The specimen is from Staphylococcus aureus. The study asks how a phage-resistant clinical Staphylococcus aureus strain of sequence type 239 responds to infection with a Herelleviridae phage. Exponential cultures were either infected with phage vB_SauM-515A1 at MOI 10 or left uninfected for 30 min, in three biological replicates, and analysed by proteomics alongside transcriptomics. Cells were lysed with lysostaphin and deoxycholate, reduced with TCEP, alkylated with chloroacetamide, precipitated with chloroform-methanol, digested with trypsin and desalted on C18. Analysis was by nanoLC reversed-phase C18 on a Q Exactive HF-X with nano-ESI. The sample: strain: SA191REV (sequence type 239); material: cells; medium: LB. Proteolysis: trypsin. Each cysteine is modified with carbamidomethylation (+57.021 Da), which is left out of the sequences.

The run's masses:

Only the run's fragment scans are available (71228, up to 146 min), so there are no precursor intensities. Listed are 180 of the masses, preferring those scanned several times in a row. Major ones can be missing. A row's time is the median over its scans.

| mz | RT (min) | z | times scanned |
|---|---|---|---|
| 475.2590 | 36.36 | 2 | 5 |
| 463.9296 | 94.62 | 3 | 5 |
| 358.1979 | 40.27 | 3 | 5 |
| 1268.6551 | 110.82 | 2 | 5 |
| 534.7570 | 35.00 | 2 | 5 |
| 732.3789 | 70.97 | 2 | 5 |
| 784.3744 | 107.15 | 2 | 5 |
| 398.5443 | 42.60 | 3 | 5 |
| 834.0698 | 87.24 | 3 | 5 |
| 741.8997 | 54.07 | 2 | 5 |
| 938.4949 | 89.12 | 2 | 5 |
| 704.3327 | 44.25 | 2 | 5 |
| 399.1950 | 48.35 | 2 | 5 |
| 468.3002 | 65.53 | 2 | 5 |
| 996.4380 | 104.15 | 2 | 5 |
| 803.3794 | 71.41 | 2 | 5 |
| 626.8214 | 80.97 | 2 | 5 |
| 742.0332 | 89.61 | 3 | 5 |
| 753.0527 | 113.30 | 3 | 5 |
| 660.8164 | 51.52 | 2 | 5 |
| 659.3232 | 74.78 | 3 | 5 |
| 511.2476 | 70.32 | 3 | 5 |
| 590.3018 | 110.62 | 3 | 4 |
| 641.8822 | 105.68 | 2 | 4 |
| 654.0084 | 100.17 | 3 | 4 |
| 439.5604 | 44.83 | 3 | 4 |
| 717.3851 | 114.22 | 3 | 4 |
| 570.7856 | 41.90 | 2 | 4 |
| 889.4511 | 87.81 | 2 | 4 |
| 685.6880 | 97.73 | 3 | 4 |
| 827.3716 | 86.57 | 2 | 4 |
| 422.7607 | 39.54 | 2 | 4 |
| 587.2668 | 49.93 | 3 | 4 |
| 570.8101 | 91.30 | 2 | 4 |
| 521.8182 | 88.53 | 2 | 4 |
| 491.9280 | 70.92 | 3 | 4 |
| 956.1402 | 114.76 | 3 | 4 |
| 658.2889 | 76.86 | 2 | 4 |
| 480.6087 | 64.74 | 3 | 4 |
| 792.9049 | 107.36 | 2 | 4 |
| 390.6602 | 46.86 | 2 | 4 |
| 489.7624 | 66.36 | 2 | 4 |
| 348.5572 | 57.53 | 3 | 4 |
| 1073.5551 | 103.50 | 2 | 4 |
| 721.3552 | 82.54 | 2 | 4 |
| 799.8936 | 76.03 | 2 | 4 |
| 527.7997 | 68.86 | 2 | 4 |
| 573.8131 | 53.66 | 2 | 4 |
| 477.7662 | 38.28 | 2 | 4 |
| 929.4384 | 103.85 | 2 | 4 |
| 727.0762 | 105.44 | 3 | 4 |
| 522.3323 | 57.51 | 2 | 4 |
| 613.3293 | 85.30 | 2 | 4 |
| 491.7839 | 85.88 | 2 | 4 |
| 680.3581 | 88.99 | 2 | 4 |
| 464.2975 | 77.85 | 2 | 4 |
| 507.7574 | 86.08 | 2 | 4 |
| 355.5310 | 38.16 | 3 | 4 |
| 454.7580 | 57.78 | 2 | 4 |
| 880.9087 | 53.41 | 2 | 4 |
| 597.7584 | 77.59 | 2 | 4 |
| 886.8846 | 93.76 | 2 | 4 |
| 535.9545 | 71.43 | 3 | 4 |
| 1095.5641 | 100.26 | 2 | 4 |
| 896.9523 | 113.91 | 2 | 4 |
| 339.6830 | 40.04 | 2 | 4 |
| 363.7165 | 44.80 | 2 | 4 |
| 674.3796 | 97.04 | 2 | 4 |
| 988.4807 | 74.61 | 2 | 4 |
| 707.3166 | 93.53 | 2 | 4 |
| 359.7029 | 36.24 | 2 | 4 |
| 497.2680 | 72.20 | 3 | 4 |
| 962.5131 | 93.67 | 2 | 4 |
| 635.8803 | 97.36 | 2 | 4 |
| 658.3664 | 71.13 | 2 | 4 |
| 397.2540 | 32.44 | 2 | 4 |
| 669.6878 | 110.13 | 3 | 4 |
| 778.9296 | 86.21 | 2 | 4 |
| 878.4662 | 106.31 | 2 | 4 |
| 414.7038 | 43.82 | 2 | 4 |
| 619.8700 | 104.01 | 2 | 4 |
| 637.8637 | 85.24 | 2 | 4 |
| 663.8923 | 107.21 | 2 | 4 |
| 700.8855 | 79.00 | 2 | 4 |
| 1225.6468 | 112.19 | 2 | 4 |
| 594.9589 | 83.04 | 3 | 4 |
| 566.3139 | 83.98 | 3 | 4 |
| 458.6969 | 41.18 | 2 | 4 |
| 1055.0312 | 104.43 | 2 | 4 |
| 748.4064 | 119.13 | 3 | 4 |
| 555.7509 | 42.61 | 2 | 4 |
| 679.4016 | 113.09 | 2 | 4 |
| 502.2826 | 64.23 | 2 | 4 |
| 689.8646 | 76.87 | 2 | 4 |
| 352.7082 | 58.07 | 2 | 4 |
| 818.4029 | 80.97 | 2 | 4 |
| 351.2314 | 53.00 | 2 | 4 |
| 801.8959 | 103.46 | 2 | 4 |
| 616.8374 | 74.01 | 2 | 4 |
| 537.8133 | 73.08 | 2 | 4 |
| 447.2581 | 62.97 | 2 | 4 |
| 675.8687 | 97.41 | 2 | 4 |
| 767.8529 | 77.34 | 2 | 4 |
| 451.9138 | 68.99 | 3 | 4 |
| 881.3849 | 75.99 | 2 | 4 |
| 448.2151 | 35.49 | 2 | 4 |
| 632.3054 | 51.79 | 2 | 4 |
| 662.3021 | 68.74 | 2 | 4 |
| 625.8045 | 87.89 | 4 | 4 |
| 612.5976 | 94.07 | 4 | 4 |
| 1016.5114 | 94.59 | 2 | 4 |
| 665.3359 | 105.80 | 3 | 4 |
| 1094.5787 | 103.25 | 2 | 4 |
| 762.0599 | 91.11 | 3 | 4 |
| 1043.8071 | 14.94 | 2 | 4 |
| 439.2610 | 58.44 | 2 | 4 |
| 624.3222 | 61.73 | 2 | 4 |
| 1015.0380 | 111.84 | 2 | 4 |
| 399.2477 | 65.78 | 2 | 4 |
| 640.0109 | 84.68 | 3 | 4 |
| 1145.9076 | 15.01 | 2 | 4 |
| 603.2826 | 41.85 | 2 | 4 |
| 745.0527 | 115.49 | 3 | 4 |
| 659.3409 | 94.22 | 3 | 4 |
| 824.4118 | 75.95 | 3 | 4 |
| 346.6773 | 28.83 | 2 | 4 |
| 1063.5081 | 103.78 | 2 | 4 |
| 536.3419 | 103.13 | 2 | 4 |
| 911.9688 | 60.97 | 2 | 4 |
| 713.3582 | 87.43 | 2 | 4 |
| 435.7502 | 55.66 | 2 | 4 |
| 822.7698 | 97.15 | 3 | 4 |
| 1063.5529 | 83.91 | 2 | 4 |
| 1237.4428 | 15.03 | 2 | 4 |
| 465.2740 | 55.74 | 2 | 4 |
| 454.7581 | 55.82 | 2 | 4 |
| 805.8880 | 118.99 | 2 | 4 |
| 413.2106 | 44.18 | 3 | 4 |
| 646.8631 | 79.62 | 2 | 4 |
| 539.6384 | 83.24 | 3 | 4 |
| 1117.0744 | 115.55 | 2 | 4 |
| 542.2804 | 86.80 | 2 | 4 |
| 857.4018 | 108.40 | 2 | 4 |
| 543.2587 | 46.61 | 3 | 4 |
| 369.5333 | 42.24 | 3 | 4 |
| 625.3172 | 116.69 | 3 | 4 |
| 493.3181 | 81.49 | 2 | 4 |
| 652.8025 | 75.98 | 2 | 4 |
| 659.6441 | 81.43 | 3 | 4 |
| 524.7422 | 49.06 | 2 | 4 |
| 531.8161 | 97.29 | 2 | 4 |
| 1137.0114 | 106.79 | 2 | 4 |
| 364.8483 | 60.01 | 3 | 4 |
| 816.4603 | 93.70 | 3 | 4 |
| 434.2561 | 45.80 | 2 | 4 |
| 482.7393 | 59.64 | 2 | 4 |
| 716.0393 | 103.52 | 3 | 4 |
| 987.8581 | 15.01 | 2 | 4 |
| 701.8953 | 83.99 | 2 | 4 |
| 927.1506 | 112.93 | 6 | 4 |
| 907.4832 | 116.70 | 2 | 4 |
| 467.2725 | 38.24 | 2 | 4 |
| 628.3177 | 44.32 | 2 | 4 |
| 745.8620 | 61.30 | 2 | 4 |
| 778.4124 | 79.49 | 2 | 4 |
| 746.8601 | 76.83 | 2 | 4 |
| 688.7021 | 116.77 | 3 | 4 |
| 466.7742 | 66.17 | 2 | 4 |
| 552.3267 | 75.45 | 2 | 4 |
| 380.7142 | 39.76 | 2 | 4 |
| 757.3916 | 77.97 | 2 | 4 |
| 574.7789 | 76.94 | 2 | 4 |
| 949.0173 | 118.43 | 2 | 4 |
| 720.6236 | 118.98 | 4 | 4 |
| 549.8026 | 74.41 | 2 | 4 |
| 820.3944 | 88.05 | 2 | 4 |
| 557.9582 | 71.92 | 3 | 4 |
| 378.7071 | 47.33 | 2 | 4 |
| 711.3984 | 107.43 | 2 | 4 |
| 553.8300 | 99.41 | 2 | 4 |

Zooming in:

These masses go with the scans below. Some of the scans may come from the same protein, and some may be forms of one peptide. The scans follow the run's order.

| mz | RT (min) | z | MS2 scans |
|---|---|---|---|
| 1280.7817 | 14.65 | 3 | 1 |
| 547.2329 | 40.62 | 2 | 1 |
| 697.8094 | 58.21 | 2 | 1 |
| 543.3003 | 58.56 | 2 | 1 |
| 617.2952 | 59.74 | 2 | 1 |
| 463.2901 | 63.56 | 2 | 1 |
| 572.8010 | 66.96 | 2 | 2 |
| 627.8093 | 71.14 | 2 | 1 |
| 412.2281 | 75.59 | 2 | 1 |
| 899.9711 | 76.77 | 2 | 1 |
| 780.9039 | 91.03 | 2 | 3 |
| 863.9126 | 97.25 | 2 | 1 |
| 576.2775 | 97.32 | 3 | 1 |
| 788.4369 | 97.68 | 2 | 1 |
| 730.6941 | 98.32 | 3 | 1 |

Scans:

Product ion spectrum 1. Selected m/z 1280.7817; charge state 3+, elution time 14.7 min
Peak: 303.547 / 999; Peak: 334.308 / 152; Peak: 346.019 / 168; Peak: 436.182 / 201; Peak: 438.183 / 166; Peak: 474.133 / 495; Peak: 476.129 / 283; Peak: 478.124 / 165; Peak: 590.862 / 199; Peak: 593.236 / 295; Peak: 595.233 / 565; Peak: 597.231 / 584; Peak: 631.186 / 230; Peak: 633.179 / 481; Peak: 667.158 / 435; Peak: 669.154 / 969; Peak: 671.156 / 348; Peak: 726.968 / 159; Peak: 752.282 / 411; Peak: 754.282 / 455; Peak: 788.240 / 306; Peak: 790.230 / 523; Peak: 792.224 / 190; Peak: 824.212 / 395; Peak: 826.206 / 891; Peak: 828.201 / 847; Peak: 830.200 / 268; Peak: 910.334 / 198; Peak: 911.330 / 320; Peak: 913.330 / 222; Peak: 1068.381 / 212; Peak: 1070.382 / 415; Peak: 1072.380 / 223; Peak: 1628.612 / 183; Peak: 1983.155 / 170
Proposed peptide: unassigned

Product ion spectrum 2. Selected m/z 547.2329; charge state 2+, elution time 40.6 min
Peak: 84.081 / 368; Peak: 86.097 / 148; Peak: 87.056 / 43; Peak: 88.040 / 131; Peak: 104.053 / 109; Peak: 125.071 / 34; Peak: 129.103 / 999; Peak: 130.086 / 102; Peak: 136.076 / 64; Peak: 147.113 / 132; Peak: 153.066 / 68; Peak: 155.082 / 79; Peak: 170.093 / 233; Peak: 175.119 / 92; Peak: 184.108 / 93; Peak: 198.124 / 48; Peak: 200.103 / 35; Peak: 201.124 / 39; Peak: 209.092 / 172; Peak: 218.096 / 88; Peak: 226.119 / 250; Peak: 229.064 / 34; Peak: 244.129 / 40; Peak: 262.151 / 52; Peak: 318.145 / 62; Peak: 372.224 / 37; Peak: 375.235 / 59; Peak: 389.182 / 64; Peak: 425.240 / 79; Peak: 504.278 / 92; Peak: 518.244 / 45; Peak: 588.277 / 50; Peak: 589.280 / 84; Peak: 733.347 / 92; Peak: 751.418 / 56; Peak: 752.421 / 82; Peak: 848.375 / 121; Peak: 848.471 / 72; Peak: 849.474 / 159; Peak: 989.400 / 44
Proposed peptide: NMDNDELSR
ID confidence: very high
Fragment annotation: 86.097 -> imm(L/I), 88.040 -> imm(D), 848.375 -> y7, 104.053 -> imm(M), 175.119 -> y1, 504.278 -> y4, 733.347 -> y6, 218.096 -> a2, 375.235 -> y3, 262.151 -> y2, 87.056 -> a1, 244.129 -> y4-NH3(2+), 229.064 -> b2-NH3

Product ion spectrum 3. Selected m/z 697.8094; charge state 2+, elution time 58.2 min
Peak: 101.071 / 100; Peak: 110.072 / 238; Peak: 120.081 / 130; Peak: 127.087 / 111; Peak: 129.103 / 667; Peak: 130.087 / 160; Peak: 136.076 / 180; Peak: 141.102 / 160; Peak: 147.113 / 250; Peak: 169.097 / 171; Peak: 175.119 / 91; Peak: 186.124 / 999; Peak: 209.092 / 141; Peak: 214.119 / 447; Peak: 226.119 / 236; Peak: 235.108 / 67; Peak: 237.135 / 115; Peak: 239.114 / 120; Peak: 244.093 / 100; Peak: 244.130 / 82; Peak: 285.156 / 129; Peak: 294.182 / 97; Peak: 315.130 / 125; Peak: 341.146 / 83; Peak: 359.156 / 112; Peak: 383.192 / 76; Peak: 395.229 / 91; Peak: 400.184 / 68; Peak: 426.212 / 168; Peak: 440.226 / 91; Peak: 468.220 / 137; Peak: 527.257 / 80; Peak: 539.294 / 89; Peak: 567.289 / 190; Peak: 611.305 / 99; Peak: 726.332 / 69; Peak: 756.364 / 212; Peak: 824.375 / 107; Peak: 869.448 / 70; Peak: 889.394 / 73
Proposed peptide: DKDFYDSETFK
ID confidence: very high
Fragment annotation: 129.103 -> y1-H2O, 147.113 -> y1, 226.119 -> b2-H2O, 136.076 -> imm(Y), 130.087 -> y1-NH3, 120.081 -> imm(F), 359.156 -> b3, 611.305 -> y5, 294.182 -> y2, 395.229 -> y3, 341.146 -> b3-H2O, 244.130 -> b2, 889.394 -> y7, 726.332 -> y6

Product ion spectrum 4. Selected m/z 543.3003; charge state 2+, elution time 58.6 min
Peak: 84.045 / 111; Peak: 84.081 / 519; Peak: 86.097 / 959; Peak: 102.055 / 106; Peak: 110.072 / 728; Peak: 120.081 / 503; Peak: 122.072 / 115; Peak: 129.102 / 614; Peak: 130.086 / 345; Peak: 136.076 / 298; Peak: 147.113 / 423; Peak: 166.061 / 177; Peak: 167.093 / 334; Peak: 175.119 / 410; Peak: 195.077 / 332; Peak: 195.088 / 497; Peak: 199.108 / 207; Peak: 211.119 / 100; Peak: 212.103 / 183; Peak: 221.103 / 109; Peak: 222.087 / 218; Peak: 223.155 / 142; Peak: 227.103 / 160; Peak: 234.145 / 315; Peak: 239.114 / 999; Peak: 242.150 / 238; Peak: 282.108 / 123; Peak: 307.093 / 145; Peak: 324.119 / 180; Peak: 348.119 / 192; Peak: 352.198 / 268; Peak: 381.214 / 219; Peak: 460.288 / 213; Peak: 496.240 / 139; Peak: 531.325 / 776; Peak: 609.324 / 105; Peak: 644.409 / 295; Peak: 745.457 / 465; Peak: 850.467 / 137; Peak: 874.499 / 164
Proposed peptide: NPETIATAIR
ID confidence: very high
Fragment annotation: 86.097 -> imm(L/I), 531.325 -> y5, 745.457 -> y7, 175.119 -> y1, 195.077 -> b2-NH3, 644.409 -> y6, 460.288 -> y4, 212.103 -> b2, 324.119 -> b3-NH3, 874.499 -> y8, 84.045 -> imm(E-H2O), 102.055 -> imm(E)

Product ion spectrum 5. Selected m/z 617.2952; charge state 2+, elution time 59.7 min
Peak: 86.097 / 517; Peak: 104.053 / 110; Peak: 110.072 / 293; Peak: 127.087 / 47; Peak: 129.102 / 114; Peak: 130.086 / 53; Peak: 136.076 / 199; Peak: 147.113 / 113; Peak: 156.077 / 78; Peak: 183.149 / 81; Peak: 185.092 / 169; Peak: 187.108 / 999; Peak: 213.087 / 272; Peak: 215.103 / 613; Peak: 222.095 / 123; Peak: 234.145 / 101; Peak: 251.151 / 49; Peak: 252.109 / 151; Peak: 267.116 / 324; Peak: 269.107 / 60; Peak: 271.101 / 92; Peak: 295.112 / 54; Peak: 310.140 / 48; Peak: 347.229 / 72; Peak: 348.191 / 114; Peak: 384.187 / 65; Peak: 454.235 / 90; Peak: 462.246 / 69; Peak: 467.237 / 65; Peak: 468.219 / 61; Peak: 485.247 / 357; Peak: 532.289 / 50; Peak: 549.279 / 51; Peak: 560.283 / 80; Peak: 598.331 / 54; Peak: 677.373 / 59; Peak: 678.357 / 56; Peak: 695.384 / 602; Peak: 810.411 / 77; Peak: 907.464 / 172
Proposed peptide: MYVENSYLSK
ID confidence: high
Fragment annotation: 86.097 -> imm(L/I), 267.116 -> a2, 136.076 -> imm(Y), 129.102 -> y1-H2O, 147.113 -> y1, 104.053 -> imm(M), 234.145 -> y2, 347.229 -> y3, 295.112 -> b2, 130.086 -> y1-NH3
Another precursor seems to contribute: DVLPDPIHNSK (2+), giving 215.103 -> b2, 485.247 -> y4, 598.331 -> y5, 695.384 -> y6, 810.411 -> y7, 907.464 -> y8

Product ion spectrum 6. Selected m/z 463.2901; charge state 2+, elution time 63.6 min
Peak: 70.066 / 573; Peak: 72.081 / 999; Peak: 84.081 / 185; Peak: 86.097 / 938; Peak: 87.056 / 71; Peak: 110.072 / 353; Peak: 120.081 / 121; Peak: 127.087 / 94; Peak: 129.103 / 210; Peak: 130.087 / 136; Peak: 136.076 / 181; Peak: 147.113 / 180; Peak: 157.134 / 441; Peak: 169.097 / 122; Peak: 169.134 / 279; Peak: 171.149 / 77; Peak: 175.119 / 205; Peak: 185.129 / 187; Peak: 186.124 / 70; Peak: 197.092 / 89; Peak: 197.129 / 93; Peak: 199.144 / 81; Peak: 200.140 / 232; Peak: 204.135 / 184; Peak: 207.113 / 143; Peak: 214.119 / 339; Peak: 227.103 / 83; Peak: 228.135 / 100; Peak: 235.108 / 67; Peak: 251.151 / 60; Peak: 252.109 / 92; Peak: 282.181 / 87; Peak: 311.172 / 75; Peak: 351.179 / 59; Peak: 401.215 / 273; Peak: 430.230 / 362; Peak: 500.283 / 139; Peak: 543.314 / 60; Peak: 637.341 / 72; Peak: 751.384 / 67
Proposed peptide: AIVVIPEGK
ID confidence: very high
Fragment annotation: 72.081 -> imm(V), 86.097 -> imm(L/I), 70.066 -> imm(P), 157.134 -> a2, 430.230 -> y4, 129.103 -> y1-H2O, 185.129 -> b2, 84.081 -> imm(K-NH3), 204.135 -> y2, 147.113 -> y1, 130.087 -> y1-NH3, 227.103 -> internal PE, 199.144 -> internal VV, 171.149 -> internal VV-CO, 186.124 -> y2-H2O, 543.314 -> y5

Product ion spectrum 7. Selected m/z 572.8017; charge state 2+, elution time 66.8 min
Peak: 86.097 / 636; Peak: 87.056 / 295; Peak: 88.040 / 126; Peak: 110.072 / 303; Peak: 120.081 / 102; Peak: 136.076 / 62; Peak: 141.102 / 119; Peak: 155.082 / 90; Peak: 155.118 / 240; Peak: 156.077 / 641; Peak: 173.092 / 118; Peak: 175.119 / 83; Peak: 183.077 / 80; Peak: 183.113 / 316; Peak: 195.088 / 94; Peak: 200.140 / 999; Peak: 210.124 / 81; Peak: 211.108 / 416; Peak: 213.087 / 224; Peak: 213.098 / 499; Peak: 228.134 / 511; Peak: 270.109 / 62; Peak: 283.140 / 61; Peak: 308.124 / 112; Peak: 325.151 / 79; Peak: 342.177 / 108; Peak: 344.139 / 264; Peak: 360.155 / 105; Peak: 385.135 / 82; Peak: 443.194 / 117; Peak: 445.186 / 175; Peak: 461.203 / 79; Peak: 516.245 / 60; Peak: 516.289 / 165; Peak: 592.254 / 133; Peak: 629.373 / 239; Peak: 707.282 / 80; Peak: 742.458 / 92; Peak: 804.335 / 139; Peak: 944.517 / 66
Proposed peptide: EASDIINNLR
ID confidence: very high
Fragment annotation: 86.097 -> imm(L/I), 87.056 -> imm(N), 629.373 -> y5, 516.289 -> y4, 88.040 -> imm(D), 173.092 -> a2, 742.458 -> y6, 175.119 -> y1, 385.135 -> b4-H2O, 183.077 -> b2-H2O, 944.517 -> y8, 270.109 -> b3-H2O

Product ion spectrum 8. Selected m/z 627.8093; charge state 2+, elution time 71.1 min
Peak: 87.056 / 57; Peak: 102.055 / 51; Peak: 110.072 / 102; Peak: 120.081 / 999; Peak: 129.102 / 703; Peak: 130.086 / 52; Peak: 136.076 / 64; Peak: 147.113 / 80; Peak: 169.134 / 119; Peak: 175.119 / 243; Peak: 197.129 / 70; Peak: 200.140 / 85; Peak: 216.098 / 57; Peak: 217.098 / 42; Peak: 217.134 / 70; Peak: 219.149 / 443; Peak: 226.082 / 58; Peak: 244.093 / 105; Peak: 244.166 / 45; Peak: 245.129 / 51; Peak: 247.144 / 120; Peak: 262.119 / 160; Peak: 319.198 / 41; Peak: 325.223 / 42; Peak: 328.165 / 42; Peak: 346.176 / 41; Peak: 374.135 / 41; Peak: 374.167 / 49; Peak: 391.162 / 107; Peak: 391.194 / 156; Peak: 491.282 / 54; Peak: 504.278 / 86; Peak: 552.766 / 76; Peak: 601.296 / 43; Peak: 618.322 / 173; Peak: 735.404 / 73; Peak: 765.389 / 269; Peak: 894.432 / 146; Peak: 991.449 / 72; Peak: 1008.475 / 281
Proposed peptide: VFNEFNISER
ID confidence: very high
Fragment annotation: 120.081 -> imm(F), 219.149 -> a2, 1008.475 -> y8, 765.389 -> y6, 175.119 -> y1, 618.322 -> y5, 262.119 -> internal FN, 391.194 -> y3, 894.432 -> y7, 247.144 -> b2, 391.162 -> internal FNE, 244.093 -> internal NE, 504.278 -> y4, 991.449 -> y8-NH3, 226.082 -> internal NE-H2O, 87.056 -> imm(N), 216.098 -> internal NE-CO, 102.055 -> imm(E), 374.167 -> y3-NH3, 601.296 -> y5-NH3

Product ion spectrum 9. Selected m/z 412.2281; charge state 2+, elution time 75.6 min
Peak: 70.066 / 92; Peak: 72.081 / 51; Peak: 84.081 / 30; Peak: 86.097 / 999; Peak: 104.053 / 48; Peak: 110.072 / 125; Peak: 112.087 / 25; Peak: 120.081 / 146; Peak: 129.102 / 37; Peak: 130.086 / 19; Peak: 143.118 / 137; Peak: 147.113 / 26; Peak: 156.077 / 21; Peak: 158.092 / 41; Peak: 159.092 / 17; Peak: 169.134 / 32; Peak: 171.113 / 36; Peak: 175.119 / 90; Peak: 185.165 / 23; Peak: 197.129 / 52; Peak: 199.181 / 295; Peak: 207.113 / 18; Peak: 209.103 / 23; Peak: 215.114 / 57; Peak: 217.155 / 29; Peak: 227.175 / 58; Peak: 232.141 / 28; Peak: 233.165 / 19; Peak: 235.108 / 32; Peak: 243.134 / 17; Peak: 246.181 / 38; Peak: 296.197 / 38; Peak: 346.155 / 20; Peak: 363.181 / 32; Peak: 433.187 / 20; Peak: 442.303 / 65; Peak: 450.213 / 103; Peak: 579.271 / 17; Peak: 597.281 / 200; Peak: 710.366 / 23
Proposed peptide: LLFSMGR
ID confidence: very high
Fragment annotation: 86.097 -> imm(L/I), 199.181 -> a2, 597.281 -> y5, 120.081 -> imm(F), 450.213 -> y4, 175.119 -> y1, 227.175 -> b2, 215.114 -> y2-NH3, 104.053 -> imm(M), 158.092 -> y1-NH3, 363.181 -> y3, 235.108 -> internal FS, 232.141 -> y2, 112.087 -> imm(R-NH3), 710.366 -> y6, 346.155 -> y3-NH3, 433.187 -> y4-NH3, 207.113 -> internal FS-CO, 579.271 -> y5-H2O

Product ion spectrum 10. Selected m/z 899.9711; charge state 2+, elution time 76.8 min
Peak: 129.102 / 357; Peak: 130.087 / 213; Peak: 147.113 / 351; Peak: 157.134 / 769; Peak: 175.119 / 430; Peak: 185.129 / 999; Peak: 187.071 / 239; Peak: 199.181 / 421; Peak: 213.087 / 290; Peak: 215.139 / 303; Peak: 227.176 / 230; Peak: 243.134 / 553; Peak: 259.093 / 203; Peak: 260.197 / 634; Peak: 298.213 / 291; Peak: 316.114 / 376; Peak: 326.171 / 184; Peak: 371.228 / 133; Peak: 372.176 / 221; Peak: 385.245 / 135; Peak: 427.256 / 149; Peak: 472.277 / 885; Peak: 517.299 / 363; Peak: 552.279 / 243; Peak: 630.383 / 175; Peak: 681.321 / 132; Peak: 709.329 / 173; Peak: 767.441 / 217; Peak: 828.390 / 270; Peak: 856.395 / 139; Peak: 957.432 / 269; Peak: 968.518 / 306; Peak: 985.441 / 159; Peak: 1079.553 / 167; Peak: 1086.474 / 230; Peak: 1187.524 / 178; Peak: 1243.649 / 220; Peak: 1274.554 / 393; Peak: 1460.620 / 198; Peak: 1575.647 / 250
Proposed peptide: ALLEEFQSNHIEQLK
ID confidence: very high
Fragment annotation: 185.129 -> b2, 157.134 -> a2, 260.197 -> y2, 243.134 -> internal LE, 199.181 -> internal LL-CO, 517.299 -> y4, 129.102 -> y1-H2O, 147.113 -> y1, 968.518 -> y8, 215.139 -> internal LE-CO, 298.213 -> b3, 227.176 -> internal LL, 372.176 -> internal LEE, 1243.649 -> y10, 767.441 -> y6, 130.087 -> y1-NH3, 259.093 -> internal EE, 630.383 -> y5, 1079.553 -> y9-NH3, 427.256 -> b4, 371.228 -> y3-NH3

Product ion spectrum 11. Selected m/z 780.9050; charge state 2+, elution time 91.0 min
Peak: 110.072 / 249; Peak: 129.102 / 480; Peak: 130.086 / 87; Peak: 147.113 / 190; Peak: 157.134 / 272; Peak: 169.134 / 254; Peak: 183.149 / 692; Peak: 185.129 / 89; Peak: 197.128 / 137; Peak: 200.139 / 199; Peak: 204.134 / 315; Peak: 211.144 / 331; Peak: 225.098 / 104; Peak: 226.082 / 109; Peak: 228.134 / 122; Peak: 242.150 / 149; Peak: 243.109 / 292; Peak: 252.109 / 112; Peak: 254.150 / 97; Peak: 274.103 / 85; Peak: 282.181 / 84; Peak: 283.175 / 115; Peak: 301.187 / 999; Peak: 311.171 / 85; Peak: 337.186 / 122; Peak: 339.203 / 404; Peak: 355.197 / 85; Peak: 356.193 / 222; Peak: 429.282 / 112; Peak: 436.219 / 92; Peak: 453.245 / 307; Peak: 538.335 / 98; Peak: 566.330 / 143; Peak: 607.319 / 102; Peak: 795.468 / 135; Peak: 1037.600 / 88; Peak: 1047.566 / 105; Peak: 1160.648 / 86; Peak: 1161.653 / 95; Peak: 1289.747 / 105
Proposed peptide: SGEIELVNSVNPFR
ID confidence: low
Other candidates: GLDNLNADQLVM(ox)LK as its M+1 isotope [very low]
More than one peptide fits the precursor and some of the fragments.
Fragment annotation for the leading candidate: 274.103 -> b3

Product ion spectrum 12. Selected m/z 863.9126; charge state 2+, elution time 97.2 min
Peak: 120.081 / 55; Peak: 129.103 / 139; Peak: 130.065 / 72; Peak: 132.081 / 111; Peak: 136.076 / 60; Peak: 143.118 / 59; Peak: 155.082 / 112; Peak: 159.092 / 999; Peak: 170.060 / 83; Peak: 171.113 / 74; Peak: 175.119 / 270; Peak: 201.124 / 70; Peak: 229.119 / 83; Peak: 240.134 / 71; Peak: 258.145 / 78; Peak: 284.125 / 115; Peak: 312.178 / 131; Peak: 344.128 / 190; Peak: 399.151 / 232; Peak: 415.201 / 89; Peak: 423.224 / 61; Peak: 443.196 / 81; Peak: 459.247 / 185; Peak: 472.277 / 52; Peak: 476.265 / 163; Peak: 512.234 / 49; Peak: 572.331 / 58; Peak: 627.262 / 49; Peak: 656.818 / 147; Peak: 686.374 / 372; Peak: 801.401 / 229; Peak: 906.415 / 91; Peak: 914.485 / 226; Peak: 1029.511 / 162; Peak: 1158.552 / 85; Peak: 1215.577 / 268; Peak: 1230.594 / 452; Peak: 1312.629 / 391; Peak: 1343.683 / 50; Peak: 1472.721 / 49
Proposed peptide: IDWPGEDIDNIFHR
ID confidence: very high
Fragment annotation: 159.092 -> imm(W), 1312.629 -> y11, 686.374 -> y5, 175.119 -> y1, 1215.577 -> y10, 399.151 -> internal PGED, 801.401 -> y6, 914.485 -> y7, 459.247 -> y3, 1029.511 -> y8, 656.818 -> y11(2+), 312.178 -> y2, 284.125 -> internal PGE, 155.082 -> internal PG, 415.201 -> b3, 1158.552 -> y9, 229.119 -> b2, 201.124 -> a2, 572.331 -> y4, 120.081 -> imm(F), 512.234 -> internal PGEDI, 627.262 -> internal PGEDID

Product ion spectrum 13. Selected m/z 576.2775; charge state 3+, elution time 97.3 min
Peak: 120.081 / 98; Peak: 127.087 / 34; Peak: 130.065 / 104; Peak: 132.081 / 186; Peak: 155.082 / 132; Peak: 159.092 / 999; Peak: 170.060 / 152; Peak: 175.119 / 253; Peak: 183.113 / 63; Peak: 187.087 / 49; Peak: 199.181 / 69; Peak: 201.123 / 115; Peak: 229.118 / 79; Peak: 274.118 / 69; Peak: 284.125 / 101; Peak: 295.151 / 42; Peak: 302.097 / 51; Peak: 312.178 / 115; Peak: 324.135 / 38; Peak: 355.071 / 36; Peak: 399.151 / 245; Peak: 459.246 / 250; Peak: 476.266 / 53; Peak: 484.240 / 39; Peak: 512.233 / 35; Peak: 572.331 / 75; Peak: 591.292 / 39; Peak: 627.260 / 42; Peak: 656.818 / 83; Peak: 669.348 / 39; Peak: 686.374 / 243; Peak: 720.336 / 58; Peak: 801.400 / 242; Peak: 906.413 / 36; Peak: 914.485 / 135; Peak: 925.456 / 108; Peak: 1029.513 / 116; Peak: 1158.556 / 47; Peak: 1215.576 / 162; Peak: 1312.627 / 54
Same neutral mass as scan 12, in a different charge state and at about the same time. Recurring here: that scan's y5, y6, y7, y8, y9, y10, y11 and y11(2+).
Proposed peptide: IDWPGEDIDNIFHR
ID confidence: very high
Fragment annotation: 159.092 -> imm(W), 175.119 -> y1, 459.246 -> y3, 399.151 -> internal PGED, 686.374 -> y5, 801.400 -> y6, 1215.576 -> y10, 914.485 -> y7, 155.082 -> internal PG, 1029.513 -> y8, 201.123 -> a2, 312.178 -> y2, 284.125 -> internal PGE, 120.081 -> imm(F), 656.818 -> y11(2+), 229.118 -> b2, 572.331 -> y4, 1312.627 -> y11, 302.097 -> internal GED, 1158.556 -> y9, 295.151 -> y2-NH3, 627.260 -> internal PGEDID, 669.348 -> y5-NH3, 512.233 -> internal PGEDI, 127.087 -> internal PG-CO

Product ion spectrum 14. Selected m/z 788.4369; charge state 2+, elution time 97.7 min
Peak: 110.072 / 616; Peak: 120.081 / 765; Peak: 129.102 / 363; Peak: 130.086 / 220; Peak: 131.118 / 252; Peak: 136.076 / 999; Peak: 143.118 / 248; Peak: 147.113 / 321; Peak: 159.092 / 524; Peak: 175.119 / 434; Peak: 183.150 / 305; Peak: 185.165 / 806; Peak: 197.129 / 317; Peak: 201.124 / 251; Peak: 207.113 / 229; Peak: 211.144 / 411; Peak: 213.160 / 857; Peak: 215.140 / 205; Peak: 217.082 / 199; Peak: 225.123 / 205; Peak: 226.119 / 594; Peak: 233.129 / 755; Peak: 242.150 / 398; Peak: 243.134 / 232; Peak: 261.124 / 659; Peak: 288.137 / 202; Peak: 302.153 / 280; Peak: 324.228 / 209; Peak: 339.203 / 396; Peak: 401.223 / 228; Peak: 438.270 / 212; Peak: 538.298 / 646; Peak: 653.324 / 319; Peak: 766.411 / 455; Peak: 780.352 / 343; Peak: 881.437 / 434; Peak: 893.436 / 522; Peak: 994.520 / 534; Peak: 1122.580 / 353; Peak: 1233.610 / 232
Proposed peptide: VLLQQLDIDIYSR
ID confidence: very high
Fragment annotation: 136.076 -> imm(Y), 213.160 -> b2, 185.165 -> a2, 538.298 -> y4, 994.520 -> y8, 766.411 -> y6, 881.437 -> y7, 175.119 -> y1, 1122.580 -> y9, 653.324 -> y5, 1233.610 -> y10-NH3

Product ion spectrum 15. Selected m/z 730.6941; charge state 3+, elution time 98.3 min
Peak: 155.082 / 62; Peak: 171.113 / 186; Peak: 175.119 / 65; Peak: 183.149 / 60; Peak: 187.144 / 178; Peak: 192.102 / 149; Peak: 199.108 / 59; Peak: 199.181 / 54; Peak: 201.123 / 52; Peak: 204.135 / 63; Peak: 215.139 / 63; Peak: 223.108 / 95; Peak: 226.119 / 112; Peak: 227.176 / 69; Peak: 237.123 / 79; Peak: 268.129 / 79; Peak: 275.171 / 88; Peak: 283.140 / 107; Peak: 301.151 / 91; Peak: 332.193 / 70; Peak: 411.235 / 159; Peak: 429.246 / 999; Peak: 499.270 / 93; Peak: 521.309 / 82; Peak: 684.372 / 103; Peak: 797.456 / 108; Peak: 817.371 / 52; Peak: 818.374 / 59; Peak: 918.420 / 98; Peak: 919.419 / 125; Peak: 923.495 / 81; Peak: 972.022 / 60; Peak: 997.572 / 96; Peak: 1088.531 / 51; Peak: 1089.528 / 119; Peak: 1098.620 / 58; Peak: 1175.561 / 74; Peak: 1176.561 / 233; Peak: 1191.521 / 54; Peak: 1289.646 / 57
Proposed peptide: TLGSPITMVVTNDDFTHWR
ID confidence: low
Fragment annotation: 187.144 -> a2, 175.119 -> y1, 215.139 -> b2, 1191.521 -> y9

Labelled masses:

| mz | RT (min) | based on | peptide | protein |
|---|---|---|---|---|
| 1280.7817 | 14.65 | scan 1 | no label | - |
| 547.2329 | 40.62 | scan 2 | NMDNDELSR | Arginine permease (A0A2X2JVD1) |
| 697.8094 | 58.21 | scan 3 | DKDFYDSETFK | aroC |
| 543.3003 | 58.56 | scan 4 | NPETIATAIR | Threonine synthase (A0A6B5UME4) |
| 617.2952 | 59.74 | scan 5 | MYVENSYLSK | sarZ |
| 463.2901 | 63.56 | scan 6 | AIVVIPEGK | Threonine synthase (A0A6B5UME4) |
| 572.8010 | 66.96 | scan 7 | EASDIINNLR | sarZ |
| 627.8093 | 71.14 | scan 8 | VFNEFNISER | sarZ |
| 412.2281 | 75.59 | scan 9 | LLFSMGR | Arginine permease (A0A2X2JVD1) |
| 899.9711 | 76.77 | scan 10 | ALLEEFQSNHIEQLK | a variant or close relative of aroC |
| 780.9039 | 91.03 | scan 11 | SGEIELVNSVNPFR (only a guess) | Threonine synthase (A0A6B5UME4), if the peptide is right |
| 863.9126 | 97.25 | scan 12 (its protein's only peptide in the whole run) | IDWPGEDIDNIFHR | HTH tetR-type domain-containing protein (A0A9P2YZ53) (rests on one peptide) |
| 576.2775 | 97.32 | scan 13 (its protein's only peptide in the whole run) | IDWPGEDIDNIFHR | HTH tetR-type domain-containing protein (A0A9P2YZ53) (rests on one peptide) |
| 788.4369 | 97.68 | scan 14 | VLLQQLDIDIYSR | aroC |
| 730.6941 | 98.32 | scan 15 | TLGSPITMVVTNDDFTHWR (only a guess) | aroC, if the peptide is right |

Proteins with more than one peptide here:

- Scans 2 and 9: 2 peptides of Arginine permease (lysP_1, A0A2X2JVD1). These scans cover residues 335-341 and 475-483 of its 506 residues.
- Scans 3, 10 and 14: 3 peptides of Chorismate synthase (aroC, P63613) or of its close relatives. Scan 15 may belong here too.
- Scans 4 and 6: 2 peptides of Threonine synthase (GF572_11610, A0A6B5UME4). These scans cover residues 103-111 and 233-242 of its 353 residues. Scan 11 may belong here too.
- Scans 5, 7 and 8: 3 peptides of HTH-type transcriptional regulator SarZ (sarZ, Q99RP3). These scans cover residues 1-10 and 116-135 of its 148 residues.